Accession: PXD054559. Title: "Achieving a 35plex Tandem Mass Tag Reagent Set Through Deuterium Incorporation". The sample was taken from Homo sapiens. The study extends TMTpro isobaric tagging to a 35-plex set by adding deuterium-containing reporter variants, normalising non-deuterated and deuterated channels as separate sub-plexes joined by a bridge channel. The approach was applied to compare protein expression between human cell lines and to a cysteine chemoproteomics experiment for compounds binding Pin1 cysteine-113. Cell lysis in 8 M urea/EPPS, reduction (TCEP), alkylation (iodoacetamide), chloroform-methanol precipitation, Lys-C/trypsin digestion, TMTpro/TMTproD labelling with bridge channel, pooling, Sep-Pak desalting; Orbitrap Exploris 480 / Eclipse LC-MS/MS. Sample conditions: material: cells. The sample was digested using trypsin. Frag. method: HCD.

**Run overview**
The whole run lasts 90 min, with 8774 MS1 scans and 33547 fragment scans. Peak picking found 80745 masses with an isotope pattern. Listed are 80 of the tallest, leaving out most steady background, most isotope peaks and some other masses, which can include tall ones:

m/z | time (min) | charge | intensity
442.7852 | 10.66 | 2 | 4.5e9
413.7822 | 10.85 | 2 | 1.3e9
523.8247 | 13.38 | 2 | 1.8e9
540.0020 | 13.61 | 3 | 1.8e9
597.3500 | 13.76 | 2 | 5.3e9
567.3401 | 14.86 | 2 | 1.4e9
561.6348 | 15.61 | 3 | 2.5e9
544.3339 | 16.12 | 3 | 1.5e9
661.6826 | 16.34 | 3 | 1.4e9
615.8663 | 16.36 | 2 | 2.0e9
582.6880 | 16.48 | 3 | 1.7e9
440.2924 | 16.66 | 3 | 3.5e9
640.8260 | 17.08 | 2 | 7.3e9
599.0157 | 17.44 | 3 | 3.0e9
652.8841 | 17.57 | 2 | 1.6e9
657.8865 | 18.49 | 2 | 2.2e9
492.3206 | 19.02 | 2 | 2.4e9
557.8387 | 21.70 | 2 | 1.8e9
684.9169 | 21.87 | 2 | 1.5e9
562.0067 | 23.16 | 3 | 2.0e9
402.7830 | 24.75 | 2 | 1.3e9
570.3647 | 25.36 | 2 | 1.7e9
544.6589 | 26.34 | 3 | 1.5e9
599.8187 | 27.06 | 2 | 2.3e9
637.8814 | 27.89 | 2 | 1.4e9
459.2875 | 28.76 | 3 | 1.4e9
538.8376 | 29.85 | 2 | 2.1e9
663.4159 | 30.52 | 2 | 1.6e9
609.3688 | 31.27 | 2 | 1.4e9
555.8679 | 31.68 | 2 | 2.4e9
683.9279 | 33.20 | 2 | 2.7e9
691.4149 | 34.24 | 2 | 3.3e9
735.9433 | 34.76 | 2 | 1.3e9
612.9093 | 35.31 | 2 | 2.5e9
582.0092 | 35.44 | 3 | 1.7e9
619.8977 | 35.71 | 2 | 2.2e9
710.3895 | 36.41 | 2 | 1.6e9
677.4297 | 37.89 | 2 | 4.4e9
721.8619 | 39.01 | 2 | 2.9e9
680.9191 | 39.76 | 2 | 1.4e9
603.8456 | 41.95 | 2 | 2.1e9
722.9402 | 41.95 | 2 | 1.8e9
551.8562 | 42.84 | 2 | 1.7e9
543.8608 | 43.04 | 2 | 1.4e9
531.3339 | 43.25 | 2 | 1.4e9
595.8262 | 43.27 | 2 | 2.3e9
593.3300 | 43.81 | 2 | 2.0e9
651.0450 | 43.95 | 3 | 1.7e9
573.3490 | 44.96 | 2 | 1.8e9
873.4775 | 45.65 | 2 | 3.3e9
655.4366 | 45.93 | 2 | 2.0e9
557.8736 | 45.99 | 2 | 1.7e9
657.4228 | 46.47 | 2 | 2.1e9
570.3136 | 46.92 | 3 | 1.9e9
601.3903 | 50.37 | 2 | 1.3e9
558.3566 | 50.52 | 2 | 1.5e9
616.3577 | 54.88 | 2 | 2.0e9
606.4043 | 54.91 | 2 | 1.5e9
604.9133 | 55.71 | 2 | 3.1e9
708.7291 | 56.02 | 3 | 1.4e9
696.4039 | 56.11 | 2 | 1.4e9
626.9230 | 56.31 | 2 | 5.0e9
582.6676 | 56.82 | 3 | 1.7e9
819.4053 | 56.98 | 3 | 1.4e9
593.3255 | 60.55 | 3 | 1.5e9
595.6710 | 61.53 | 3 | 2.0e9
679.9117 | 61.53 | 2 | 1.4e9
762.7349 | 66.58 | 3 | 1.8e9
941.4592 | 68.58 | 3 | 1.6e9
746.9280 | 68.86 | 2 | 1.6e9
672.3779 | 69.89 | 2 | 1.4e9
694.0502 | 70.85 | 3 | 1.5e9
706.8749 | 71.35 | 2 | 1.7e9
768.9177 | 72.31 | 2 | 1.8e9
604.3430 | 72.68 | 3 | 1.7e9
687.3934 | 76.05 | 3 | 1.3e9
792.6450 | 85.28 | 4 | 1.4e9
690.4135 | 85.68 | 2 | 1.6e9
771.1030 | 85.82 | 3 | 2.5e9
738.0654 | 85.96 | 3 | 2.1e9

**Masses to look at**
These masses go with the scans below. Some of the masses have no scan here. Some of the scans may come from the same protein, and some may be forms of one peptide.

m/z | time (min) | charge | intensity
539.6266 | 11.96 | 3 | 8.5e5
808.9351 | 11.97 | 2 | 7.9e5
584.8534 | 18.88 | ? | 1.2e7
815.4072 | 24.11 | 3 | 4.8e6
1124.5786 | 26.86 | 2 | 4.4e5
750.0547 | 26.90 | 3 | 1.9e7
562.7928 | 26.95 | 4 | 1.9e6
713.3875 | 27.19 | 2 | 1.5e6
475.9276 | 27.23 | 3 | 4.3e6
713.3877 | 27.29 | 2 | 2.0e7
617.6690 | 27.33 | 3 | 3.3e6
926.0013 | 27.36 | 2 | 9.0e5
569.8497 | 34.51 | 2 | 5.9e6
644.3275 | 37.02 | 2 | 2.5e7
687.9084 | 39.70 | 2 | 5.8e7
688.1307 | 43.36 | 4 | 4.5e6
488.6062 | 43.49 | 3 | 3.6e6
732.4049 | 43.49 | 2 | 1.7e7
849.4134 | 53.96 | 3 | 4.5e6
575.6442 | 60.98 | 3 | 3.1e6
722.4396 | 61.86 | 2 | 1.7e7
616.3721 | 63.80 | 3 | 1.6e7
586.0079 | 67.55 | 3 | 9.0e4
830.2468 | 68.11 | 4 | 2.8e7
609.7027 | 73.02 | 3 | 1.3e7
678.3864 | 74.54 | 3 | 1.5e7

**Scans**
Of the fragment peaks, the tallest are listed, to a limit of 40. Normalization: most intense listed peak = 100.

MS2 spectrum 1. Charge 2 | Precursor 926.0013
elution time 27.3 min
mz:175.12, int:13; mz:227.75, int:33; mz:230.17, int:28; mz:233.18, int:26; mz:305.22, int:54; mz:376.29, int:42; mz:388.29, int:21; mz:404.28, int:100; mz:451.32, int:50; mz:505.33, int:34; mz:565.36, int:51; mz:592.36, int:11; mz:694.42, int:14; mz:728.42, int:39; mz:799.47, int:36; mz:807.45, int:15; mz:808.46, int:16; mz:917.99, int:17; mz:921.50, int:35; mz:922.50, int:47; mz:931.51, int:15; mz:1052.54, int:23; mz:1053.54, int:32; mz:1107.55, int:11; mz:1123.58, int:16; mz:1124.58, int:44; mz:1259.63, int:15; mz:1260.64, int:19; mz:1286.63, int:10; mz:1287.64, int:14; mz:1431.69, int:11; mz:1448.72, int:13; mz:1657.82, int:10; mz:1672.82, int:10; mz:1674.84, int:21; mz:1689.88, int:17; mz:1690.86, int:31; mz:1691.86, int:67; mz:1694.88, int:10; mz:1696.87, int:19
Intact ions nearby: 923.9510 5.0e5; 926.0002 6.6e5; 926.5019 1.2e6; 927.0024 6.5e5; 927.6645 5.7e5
Best candidate: (+304.21)-VTSTNNMAYNK(+304.21)
Assignment confidence: 0.99
Source protein: PDZ and LIM domain protein 5 (PDLIM5, Q96HC4)
Fragment annotation:
whole tag	305.22
a1	376.29
b1	404.28
y1	451.32
b2	505.33
y2	565.36
b3	592.36
y3	728.42
y4	799.47
b5	807.45
b6	921.50
b7	1052.54
b8	1123.58
y8	1259.63
y8 iso1	1260.64
b9	1286.63
b9 iso1	1287.64

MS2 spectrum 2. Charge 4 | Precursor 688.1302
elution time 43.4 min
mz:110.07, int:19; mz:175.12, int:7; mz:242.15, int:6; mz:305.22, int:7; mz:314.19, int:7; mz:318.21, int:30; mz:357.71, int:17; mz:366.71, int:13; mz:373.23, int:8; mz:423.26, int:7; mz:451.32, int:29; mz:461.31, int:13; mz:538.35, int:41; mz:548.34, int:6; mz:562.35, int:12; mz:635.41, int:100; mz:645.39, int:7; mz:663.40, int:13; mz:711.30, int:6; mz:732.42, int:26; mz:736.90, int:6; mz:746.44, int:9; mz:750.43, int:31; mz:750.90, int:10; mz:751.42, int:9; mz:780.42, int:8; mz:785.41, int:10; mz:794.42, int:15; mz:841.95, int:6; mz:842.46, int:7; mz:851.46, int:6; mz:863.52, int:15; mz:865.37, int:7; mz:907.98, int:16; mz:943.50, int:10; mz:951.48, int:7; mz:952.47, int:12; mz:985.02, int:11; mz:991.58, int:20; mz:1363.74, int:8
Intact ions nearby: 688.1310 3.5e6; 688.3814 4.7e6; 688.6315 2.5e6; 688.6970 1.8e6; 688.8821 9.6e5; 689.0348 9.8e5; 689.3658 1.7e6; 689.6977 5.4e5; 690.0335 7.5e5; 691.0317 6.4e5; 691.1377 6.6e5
Best candidate: (+304.21)-GVTTSLQISGDHSINATQPSK(+304.21)
Assignment confidence: 0.99
Source protein: Rho GTPase-activating protein 29 (ARHGAP29, Q52LW3)
Fragment annotation:
Imm-H	110.07
internal LQ	242.15
whole tag	305.22
y3²⁺	318.21
y4-H2O²⁺	373.23
y1	451.32
b2	461.31
y2	538.35
b3	562.35
y3	635.41
b4-H2O	645.39
b4	663.40
b5-H2O	732.42
y4-NH3	746.44
b5	750.43
b12²⁺	750.90
b13-H2O²⁺	785.41
b13²⁺	794.42
b14-H2O²⁺	841.95
b14-NH3²⁺	842.46
b6	863.52
b15²⁺	907.98
b16²⁺	943.50
b17-H2O²⁺	985.02
b7	991.58
b11	1363.74

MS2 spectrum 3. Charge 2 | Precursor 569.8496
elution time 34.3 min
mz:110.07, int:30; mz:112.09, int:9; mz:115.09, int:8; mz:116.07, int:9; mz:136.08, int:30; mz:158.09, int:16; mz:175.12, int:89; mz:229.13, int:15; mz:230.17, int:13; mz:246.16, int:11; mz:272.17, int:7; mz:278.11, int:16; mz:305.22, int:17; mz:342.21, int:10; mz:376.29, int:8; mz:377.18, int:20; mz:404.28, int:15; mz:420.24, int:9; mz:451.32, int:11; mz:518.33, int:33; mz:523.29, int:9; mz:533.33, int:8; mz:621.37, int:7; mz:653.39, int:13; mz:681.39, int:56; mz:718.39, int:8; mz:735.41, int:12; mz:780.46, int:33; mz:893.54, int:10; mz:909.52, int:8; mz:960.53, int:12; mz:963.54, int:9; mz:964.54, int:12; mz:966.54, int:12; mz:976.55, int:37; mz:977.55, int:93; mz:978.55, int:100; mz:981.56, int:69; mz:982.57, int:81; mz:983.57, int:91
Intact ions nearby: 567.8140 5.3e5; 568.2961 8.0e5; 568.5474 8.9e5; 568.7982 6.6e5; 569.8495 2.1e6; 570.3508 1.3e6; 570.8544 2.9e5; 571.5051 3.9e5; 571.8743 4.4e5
Best candidate: (+304.21)-VNYVLAR
Assignment confidence: 0.99
Source protein: RNA helicase aquarius (AQR, O60306)
Fragment annotation:
Imm-R-NH3	112.09
Imm-Y	136.08
y1-NH3	158.09
y1	175.12
y2-NH3	229.13
y2	246.16
whole tag	305.22
y3-NH3	342.21
a1	376.29
internal NYV	377.18
b1	404.28
b2	518.33
y5	621.37
a3	653.39
b3	681.39
y6-NH3	718.39
y6	735.41
b4	780.46
b5	893.54

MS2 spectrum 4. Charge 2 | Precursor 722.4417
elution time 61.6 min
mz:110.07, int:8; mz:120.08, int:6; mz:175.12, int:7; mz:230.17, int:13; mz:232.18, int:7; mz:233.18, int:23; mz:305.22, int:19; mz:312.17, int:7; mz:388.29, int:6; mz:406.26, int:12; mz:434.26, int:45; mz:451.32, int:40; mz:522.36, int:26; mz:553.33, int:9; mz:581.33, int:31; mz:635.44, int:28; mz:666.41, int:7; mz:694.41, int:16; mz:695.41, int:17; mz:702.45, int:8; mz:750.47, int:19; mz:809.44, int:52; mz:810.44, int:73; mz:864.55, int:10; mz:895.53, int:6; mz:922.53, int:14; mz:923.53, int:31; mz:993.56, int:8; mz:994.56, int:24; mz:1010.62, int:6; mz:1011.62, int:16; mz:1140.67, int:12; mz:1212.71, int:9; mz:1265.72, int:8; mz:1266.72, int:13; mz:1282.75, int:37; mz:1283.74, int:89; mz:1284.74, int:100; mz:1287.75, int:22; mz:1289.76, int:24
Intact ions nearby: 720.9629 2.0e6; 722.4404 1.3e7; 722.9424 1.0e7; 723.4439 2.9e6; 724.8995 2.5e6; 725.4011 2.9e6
Best candidate: (+304.21)-EFIDLAK(+304.21)
Assignment confidence: 0.99
Source protein: Rho GTPase-activating protein 29 (ARHGAP29, Q52LW3)
Fragment annotation:
Imm-F	120.08
whole tag	305.22
a1	406.26
b1	434.26
y1	451.32
y2	522.36
a2	553.33
b2	581.33
y3	635.44
a3	666.41
b3	694.41
y4	750.47
b4	809.44
b5	922.53
b6	993.56
y6	1010.62

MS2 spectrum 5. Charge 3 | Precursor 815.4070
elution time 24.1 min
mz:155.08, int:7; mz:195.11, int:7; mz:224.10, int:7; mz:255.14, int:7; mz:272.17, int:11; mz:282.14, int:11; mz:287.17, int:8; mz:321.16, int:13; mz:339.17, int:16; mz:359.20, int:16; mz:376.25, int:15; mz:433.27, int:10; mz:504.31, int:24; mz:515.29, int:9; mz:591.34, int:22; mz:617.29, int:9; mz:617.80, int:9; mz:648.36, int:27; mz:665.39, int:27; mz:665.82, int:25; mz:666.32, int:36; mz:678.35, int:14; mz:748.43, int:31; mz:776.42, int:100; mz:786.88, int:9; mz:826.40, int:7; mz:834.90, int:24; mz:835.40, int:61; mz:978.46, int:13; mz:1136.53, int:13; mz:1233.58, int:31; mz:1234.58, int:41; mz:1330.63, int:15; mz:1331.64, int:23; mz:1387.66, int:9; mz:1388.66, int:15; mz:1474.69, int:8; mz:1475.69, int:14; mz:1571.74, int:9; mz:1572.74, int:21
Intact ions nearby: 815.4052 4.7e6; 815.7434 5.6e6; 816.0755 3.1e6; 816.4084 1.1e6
Best candidate: (+304.21)-AGASGQPPSGPPGTGNEYGVSPR
Assignment confidence: 0.99
Source protein: Junctional cadherin 5-associated protein (JCAD, Q9P266)
Fragment annotation:
internal GP	155.08
internal PP	195.11
y2-NH3	255.14
y2	272.17
internal PPS	282.14
internal PPSG	339.17
y3	359.20
b1	376.25
b2	433.27
b3	504.31
y5	515.29
b4	591.34
y12²⁺	617.29
y12²⁺ iso1	617.80
b5	648.36
y13²⁺	665.82
y13²⁺ iso1	666.32
y6	678.35
a6	748.43
b6	776.42
y17²⁺	834.90
y9	978.46
y11	1136.53
y12	1233.58
y12 iso1	1234.58
y13	1330.63
y13 iso1	1331.64
y14	1387.66
y15	1474.69
y15 iso1	1475.69
y16	1571.74

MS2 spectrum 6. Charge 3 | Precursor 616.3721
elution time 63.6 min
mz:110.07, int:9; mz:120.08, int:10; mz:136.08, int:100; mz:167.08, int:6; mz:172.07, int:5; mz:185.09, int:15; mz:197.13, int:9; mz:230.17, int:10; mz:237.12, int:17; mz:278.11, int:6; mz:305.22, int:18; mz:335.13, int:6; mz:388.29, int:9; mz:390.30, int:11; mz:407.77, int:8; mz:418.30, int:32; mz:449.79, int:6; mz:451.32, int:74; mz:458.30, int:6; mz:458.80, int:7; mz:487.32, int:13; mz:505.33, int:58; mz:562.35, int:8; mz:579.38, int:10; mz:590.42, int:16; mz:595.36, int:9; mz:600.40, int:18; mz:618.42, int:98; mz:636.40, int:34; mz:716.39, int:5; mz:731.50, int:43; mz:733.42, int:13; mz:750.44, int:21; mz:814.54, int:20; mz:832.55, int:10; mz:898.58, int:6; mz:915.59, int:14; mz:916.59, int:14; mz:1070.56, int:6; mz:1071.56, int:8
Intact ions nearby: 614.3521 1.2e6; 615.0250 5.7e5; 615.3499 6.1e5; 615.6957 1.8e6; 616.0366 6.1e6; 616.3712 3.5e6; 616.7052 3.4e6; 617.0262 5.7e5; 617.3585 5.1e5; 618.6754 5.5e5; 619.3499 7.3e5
Best candidate: (+304.21)-ISILTTYNGQK(+304.21) as its M+1 isotope
Assignment confidence: 0.99
Source protein: RNA helicase aquarius (AQR, O60306)
Fragment annotation:
Imm-Y	136.08
internal NG	172.07
internal YN	278.11
whole tag	305.22
internal YNG	335.13
a1	390.30
b1	418.30
y1	451.32
b2-H2O	487.32
b2	505.33
y2-NH3	562.35
y2	579.38
a3	590.42
b3-H2O	600.40
b3	618.42
y3	636.40
b4	731.50
y4-NH3	733.42
y4	750.44
b5-H2O	814.54
b5	832.55
b6-H2O	915.59
b6-H2O iso1	916.59

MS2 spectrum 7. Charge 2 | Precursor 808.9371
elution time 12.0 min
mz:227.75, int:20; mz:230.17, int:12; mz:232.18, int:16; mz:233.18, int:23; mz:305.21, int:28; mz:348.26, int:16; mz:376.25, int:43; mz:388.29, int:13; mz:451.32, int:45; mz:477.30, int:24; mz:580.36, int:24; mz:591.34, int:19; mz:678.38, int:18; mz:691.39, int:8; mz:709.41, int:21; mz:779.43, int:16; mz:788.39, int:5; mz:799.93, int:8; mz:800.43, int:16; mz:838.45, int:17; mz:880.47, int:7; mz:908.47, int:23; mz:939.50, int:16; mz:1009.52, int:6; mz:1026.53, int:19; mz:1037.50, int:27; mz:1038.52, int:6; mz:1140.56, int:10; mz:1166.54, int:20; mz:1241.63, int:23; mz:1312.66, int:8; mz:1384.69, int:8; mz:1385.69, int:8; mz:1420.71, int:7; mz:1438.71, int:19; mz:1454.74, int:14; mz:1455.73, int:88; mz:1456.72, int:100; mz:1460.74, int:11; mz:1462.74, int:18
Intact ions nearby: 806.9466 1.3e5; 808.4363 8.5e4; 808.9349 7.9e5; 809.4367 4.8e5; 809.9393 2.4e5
Best candidate: (+304.21)-ATNSTEEEK(+304.21)
Assignment confidence: 0.99
Source protein: Rho GTPase-activating protein 29 (ARHGAP29, Q52LW3)
Fragment annotation:
whole tag	305.21
a1	348.26
b1	376.25
y1	451.32
b2	477.30
y2	580.36
b3	591.34
b4	678.38
y3-H2O	691.39
y3	709.41
b5	779.43
precursor-H2O²⁺	799.93
precursor-NH3²⁺	800.43
y4	838.45
a6	880.47
b6	908.47
y5	939.50
a7	1009.52
y6	1026.53
b7	1037.50
y7	1140.56
b8	1166.54
y8	1241.63

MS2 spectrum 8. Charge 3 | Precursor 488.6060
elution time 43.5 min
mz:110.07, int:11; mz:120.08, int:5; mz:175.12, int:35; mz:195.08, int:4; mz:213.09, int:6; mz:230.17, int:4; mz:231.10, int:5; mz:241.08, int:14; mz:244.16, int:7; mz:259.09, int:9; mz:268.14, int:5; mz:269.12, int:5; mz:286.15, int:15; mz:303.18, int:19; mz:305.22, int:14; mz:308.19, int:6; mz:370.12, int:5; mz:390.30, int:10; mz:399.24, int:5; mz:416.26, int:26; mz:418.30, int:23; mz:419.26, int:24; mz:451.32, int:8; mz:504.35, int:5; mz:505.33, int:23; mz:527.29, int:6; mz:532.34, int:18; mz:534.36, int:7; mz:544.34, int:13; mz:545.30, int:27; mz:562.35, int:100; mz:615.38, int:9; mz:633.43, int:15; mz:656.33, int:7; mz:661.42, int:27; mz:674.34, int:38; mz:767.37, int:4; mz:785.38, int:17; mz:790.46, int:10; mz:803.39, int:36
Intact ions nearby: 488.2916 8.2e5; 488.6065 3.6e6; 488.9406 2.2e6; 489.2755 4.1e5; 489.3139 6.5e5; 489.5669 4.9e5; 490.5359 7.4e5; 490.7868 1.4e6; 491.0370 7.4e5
Best candidate: (+304.21)-LSGVEEELQR
Assignment confidence: 0.99
Source protein: Spindle assembly abnormal protein 6 homolog (SASS6, Q6UVJ0)
Fragment annotation:
y1	175.12
internal EE-CO	231.10
internal EE-H2O	241.08
internal EE	259.09
y2-NH3	286.15
y2	303.18
whole tag	305.22
a1	390.30
y3-NH3	399.24
y3	416.26
b1	418.30
b2	505.33
y4-H2O	527.29
a3	534.36
b3-H2O	544.34
y4	545.30
b3	562.35
y5-H2O	656.33
b4	661.42
y5	674.34
y6-H2O	785.38
b5	790.46
y6	803.39

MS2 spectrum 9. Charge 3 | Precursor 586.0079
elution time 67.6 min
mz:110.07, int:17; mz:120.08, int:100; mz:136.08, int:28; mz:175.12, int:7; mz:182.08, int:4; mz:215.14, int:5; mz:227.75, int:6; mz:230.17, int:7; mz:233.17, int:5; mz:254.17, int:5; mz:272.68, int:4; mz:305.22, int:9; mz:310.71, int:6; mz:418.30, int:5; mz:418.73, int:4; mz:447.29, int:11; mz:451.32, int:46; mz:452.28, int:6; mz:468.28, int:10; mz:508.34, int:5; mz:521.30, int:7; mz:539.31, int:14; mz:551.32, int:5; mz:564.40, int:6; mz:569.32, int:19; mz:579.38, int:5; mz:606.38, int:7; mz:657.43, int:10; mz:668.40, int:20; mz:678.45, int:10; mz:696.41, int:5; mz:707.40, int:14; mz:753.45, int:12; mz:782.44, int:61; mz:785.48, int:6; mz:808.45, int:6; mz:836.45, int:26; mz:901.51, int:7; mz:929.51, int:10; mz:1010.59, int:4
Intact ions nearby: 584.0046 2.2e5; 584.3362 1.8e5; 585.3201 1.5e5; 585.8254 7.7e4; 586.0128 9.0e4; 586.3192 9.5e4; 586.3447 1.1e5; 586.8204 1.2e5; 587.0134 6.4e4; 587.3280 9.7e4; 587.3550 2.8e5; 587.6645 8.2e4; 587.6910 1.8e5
Best candidate: (+304.21)-FSPAEIENIK(+304.21)
Assignment confidence: 0.99
Source protein: Intraflagellar transport-associated protein (IFTAP, Q86VG3)
Fragment annotation:
Imm-F	120.08
whole tag	305.22
y1	451.32
b1	452.28
b2-H2O	521.30
b2	539.31
y2	564.40
y3	678.45
b4	707.40
a5	808.45
b5	836.45

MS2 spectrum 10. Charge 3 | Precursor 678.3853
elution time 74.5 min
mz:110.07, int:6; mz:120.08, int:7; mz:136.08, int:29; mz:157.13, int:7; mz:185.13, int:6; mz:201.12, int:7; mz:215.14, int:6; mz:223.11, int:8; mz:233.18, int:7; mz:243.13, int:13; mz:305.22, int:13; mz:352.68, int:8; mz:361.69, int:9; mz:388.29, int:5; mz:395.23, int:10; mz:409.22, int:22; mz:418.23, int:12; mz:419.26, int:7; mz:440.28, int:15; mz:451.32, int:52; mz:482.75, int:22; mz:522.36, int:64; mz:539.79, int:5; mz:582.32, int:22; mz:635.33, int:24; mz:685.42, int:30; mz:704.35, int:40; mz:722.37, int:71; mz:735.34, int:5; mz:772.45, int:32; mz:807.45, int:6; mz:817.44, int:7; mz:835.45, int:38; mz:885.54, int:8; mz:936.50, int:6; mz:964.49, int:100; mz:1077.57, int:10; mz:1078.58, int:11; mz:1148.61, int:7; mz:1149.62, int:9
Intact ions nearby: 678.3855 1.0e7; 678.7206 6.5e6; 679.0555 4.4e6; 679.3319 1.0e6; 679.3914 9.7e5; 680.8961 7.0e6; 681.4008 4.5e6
Best candidate: (+304.21)-NTDSIELALSYAK(+304.21)
Assignment confidence: 0.99
Source protein: Rho GTPase-activating protein 29 (ARHGAP29, Q52LW3)
Fragment annotation:
Imm-Y	136.08
internal LA-CO	157.13
internal LA	185.13
internal SI	201.12
internal IE-CO	215.14
internal IE	243.13
whole tag	305.22
b1	419.26
y1	451.32
y2	522.36
b3	635.33
y3	685.42
b4-H2O	704.35
b4	722.37
y4	772.45
a5	807.45
b5-H2O	817.44
b5	835.45
y5	885.54
a6	936.50
b6	964.49
b7	1077.57
b7 iso1	1078.58
b8	1148.61
b8 iso1	1149.62

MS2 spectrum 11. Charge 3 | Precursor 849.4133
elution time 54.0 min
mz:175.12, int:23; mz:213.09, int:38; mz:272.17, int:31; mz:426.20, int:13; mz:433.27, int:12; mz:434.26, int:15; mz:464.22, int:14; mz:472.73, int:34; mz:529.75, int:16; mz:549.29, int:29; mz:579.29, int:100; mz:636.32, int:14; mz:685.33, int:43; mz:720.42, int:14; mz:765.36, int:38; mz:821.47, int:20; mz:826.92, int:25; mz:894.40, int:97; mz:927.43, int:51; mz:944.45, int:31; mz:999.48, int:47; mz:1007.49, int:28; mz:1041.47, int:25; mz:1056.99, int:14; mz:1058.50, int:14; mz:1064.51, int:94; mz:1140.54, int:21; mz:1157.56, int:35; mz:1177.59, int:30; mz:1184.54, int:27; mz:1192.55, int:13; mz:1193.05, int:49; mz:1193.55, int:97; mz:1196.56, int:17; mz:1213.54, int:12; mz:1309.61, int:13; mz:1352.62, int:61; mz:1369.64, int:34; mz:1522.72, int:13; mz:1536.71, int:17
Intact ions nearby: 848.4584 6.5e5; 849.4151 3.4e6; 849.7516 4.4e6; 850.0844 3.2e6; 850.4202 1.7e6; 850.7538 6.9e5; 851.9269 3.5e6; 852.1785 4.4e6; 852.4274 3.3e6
Best candidate: (+304.21)-EDSEELGLPDVNPMC(+57.02)QRPR
Assignment confidence: 0.99
Source protein: Rho GTPase-activating protein 29 (ARHGAP29, Q52LW3)
Fragment annotation:
y1	175.12
internal PD	213.09
y2	272.17
internal PDVN	426.20
b1	434.26
y7-NH3²⁺	464.22
y7²⁺	472.73
y8²⁺	529.75
b2	549.29
y9²⁺	579.29
b3	636.32
y11²⁺	685.33
b4	765.36
y14²⁺	826.92
b5	894.40
y7-NH3	927.43
y7	944.45
y17²⁺	999.48
b6	1007.49
y8-NH3	1041.47
y18²⁺	1056.99
y8	1058.50
b7	1064.51
y9-NH3	1140.54
y9	1157.56
b8	1177.59
y11-NH3	1352.62
y11	1369.64
y13-NH3	1522.72

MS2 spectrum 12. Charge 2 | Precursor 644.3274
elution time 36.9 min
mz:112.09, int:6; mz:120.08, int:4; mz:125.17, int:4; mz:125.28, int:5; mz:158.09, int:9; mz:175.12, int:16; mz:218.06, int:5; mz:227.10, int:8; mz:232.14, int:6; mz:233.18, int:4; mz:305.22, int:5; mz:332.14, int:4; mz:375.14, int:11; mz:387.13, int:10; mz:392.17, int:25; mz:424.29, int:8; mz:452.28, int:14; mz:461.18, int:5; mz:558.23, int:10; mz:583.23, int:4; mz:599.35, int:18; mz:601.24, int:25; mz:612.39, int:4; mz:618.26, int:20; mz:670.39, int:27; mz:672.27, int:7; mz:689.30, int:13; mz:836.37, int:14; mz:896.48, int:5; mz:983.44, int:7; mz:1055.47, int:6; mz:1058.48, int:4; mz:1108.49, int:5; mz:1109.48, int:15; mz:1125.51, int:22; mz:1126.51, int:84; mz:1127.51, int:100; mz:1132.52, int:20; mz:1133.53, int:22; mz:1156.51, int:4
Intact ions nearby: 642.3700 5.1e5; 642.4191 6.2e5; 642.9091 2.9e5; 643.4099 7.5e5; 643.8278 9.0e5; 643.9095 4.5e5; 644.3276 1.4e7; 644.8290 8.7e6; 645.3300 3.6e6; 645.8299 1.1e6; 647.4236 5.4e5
Best candidate: (+304.21)-FFAPEC(+57.02)GR
Assignment confidence: 0.99
Source protein: PDZ and LIM domain protein 5 (PDLIM5, Q96HC4)
Fragment annotation:
Imm-R-NH3	112.09
Imm-F	120.08
y1-NH3	158.09
y1	175.12
y2	232.14
whole tag	305.22
y3-NH3	375.14
internal PEC(+57.02)	387.13
y3	392.17
a1	424.29
b1	452.28
b2	599.35
y5-NH3	601.24
y5	618.26
b3	670.39
y6-NH3	672.27
y6	689.30
y7	836.37
b5	896.48

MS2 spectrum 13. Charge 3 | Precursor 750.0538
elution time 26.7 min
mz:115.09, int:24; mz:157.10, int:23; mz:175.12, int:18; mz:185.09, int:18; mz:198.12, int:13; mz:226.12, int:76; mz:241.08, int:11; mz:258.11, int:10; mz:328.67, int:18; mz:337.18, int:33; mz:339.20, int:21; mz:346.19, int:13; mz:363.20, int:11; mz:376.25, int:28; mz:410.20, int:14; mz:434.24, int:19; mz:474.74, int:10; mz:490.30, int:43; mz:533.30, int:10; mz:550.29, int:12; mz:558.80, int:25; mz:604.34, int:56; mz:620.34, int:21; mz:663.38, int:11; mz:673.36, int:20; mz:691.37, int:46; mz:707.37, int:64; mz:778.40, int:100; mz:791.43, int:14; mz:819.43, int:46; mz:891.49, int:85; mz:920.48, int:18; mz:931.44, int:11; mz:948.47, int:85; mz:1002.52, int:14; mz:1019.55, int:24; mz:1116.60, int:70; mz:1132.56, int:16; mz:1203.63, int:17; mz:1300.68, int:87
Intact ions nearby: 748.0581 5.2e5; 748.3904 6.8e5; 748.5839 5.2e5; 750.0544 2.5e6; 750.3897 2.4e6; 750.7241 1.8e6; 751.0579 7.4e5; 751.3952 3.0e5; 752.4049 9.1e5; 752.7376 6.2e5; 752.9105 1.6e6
Best candidate: (+304.21)-ANNSQEPSPQLASSVASTR
Assignment confidence: 0.99
Source protein: PDZ and LIM domain protein 5 (PDLIM5, Q96HC4)
Fragment annotation:
internal PS-CO	157.10
y1	175.12
internal PS	185.09
internal PQ-CO	198.12
internal PQ	226.12
internal QE	258.11
internal PQL	339.20
y3	363.20
b1	376.25
internal PSPQ	410.20
y4	434.24
b2	490.30
y5	533.30
y11-NH3²⁺	550.29
y11²⁺	558.80
b3	604.34
y6	620.34
a4	663.38
b4-H2O	673.36
b4	691.37
y7	707.37
y8	778.40
a5	791.43
b5	819.43
y9	891.49
a6	920.48
b6-NH3	931.44
b6	948.47
y10-NH3	1002.52
y10	1019.55
y11	1116.60
b8	1132.56
y12	1203.63
y13	1300.68

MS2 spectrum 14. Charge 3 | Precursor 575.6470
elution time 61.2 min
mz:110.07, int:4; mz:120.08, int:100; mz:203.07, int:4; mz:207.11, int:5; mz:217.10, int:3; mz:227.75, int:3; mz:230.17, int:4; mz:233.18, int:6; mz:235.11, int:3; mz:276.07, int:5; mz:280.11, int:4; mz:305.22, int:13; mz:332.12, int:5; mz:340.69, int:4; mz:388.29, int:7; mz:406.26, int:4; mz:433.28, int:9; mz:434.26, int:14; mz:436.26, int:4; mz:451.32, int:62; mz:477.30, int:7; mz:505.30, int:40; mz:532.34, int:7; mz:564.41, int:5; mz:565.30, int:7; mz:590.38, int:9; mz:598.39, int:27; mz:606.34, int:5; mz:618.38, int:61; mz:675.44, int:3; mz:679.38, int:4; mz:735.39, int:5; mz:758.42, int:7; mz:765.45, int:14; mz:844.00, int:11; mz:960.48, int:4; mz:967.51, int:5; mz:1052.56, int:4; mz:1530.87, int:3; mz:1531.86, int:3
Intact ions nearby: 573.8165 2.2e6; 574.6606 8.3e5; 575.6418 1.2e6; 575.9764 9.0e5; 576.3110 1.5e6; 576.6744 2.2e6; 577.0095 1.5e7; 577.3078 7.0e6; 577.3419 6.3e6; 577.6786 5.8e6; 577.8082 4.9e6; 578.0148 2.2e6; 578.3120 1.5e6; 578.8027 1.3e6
Best candidate: (+304.21)-EAIFSDC(+57.02)FK(+304.21)
Assignment confidence: 0.99
Source protein: Rho GTPase-activating protein 29 (ARHGAP29, Q52LW3)
Fragment annotation:
Imm-F	120.08
internal SD	203.07
internal FS-CO	207.11
internal FS-H2O	217.10
internal FS	235.11
internal DC(+57.02)	276.07
whole tag	305.22
a1	406.26
b1	434.26
y1	451.32
a2	477.30
b2	505.30
a3	590.38
y2	598.39
b3	618.38
y3	758.42
b4	765.45
y5	960.48
b6	967.51

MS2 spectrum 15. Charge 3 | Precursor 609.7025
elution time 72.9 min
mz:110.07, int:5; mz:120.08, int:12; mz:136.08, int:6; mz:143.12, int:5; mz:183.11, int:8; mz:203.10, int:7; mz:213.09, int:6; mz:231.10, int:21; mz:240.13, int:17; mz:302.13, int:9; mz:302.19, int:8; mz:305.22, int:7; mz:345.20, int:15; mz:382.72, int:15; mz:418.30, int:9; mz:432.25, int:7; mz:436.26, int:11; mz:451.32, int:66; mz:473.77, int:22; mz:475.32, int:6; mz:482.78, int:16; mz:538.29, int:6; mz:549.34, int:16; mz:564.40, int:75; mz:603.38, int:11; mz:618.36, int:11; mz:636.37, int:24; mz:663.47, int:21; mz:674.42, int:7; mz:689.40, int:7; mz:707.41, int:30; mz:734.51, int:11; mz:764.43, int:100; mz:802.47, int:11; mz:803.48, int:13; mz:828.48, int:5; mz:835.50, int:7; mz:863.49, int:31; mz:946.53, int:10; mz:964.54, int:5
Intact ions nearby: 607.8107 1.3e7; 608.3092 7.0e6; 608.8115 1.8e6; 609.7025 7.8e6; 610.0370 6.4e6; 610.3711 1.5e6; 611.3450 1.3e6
Best candidate: (+304.21)-MLSAGVTEAVLK(+304.21)
Assignment confidence: 0.99
Source protein: Rap1 GTPase-GDP dissociation stimulator 1 (RAP1GDS1, P52306)
Fragment annotation:
internal TE-CO	203.10
internal TE-H2O	213.09
internal TE	231.10
internal TEA	302.13
whole tag	305.22
b1	436.26
y1	451.32
b2	549.34
y2	564.40
b3-H2O	618.36
b3	636.37
y3	663.47
b4-H2O	689.40
b4	707.41
y4	734.51
b5	764.43
a6	835.50
b6	863.49
b7-H2O	946.53
b7	964.54

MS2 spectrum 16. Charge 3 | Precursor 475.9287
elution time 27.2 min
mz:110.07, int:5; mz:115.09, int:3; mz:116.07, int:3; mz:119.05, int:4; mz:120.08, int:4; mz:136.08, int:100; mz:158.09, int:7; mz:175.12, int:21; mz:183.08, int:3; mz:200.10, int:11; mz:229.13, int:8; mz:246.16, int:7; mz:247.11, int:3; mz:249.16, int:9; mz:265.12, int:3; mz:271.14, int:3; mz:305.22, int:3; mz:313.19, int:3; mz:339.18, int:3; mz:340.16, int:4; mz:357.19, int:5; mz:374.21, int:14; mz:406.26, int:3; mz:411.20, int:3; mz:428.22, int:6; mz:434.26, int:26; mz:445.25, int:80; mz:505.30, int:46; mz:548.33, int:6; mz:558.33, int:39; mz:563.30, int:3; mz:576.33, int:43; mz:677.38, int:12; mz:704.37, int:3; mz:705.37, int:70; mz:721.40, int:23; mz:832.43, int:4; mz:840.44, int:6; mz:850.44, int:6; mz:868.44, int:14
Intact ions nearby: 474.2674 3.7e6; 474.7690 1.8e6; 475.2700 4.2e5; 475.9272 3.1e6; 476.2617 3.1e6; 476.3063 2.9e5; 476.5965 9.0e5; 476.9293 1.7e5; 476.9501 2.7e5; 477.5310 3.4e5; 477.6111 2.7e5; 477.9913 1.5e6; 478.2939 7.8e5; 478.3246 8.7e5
Best candidate: (+304.21)-EAAEYIAQAR
Assignment confidence: 0.99
Source protein: Peroxisomal biogenesis factor 3 (PEX3, P56589)
Fragment annotation:
Imm-Y	136.08
y1-NH3	158.09
y1	175.12
internal AQ	200.10
y2-NH3	229.13
y2	246.16
internal AQA	271.14
whole tag	305.22
internal IAQ	313.19
y3-NH3	357.19
y3	374.21
a1	406.26
y4-NH3	428.22
b1	434.26
y4	445.25
b2	505.30
a3	548.33
y5	558.33
b3	576.33
a4	677.38
y6-NH3	704.37
b4	705.37
y6	721.40
y7-H2O	832.43
a5	840.44
y7	850.44
b5	868.44

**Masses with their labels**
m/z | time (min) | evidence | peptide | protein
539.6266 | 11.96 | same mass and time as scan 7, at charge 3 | (+304.21)-ATNSTEEEK(+304.21) | ARHGAP29
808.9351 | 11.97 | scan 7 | (+304.21)-ATNSTEEEK(+304.21) | ARHGAP29
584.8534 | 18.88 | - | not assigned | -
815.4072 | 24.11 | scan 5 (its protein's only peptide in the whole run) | (+304.21)-AGASGQPPSGPPGTGNEYGVSPR | JCAD (rests on one peptide)
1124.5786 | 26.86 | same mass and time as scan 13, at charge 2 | (+304.21)-ANNSQEPSPQLASSVASTR | PDLIM5
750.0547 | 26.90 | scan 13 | (+304.21)-ANNSQEPSPQLASSVASTR | PDLIM5
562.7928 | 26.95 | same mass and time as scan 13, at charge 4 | (+304.21)-ANNSQEPSPQLASSVASTR | PDLIM5
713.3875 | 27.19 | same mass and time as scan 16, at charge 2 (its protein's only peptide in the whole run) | (+304.21)-EAAEYIAQAR | PEX3 (rests on one peptide)
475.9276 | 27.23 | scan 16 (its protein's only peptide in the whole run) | (+304.21)-EAAEYIAQAR | PEX3 (rests on one peptide)
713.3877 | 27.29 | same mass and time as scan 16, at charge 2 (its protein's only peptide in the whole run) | (+304.21)-EAAEYIAQAR | PEX3 (rests on one peptide)
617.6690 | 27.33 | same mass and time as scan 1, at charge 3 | (+304.21)-VTSTNNMAYNK(+304.21) | PDLIM5
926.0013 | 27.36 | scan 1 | (+304.21)-VTSTNNMAYNK(+304.21) | PDLIM5
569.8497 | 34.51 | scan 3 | (+304.21)-VNYVLAR | AQR
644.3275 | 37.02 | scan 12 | (+304.21)-FFAPEC(+57.02)GR | PDLIM5
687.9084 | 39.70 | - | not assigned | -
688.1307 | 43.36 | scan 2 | (+304.21)-GVTTSLQISGDHSINATQPSK(+304.21) | ARHGAP29
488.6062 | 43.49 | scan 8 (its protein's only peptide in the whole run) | (+304.21)-LSGVEEELQR | SASS6 (rests on one peptide)
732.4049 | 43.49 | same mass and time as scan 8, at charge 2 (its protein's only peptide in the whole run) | (+304.21)-LSGVEEELQR | SASS6 (rests on one peptide)
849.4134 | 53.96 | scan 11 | (+304.21)-EDSEELGLPDVNPMC(+57.02)QRPR | ARHGAP29
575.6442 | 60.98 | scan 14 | (+304.21)-EAIFSDC(+57.02)FK(+304.21) | ARHGAP29
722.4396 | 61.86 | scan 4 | (+304.21)-EFIDLAK(+304.21) | ARHGAP29
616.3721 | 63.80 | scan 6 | (+304.21)-ISILTTYNGQK(+304.21) as its M+1 isotope | AQR
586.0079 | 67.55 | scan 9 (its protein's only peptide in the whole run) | (+304.21)-FSPAEIENIK(+304.21) | IFTAP (rests on one peptide)
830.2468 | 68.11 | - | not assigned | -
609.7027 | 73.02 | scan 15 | (+304.21)-MLSAGVTEAVLK(+304.21) | RAP1GDS1
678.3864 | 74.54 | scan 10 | (+304.21)-NTDSIELALSYAK(+304.21) | ARHGAP29

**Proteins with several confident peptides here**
- Scans 1, 12 and 13: 3 peptides of PDZ and LIM domain protein 5 (PDLIM5, Q96HC4). These scans cover residues 117-127, 306-324 and 474-481 of its 596 residues.
- Scans 2, 4, 7, 10, 11 and 14: 6 peptides of Rho GTPase-activating protein 29 (ARHGAP29, Q52LW3). These scans cover residues 64-72, 201-213, 469-477, 762-768, 1106-1126 and 1225-1243 of its 1261 residues.
- Scans 3 and 6: 2 peptides of RNA helicase aquarius (AQR, O60306). These scans cover residues 898-904 and 1224-1234 of its 1485 residues.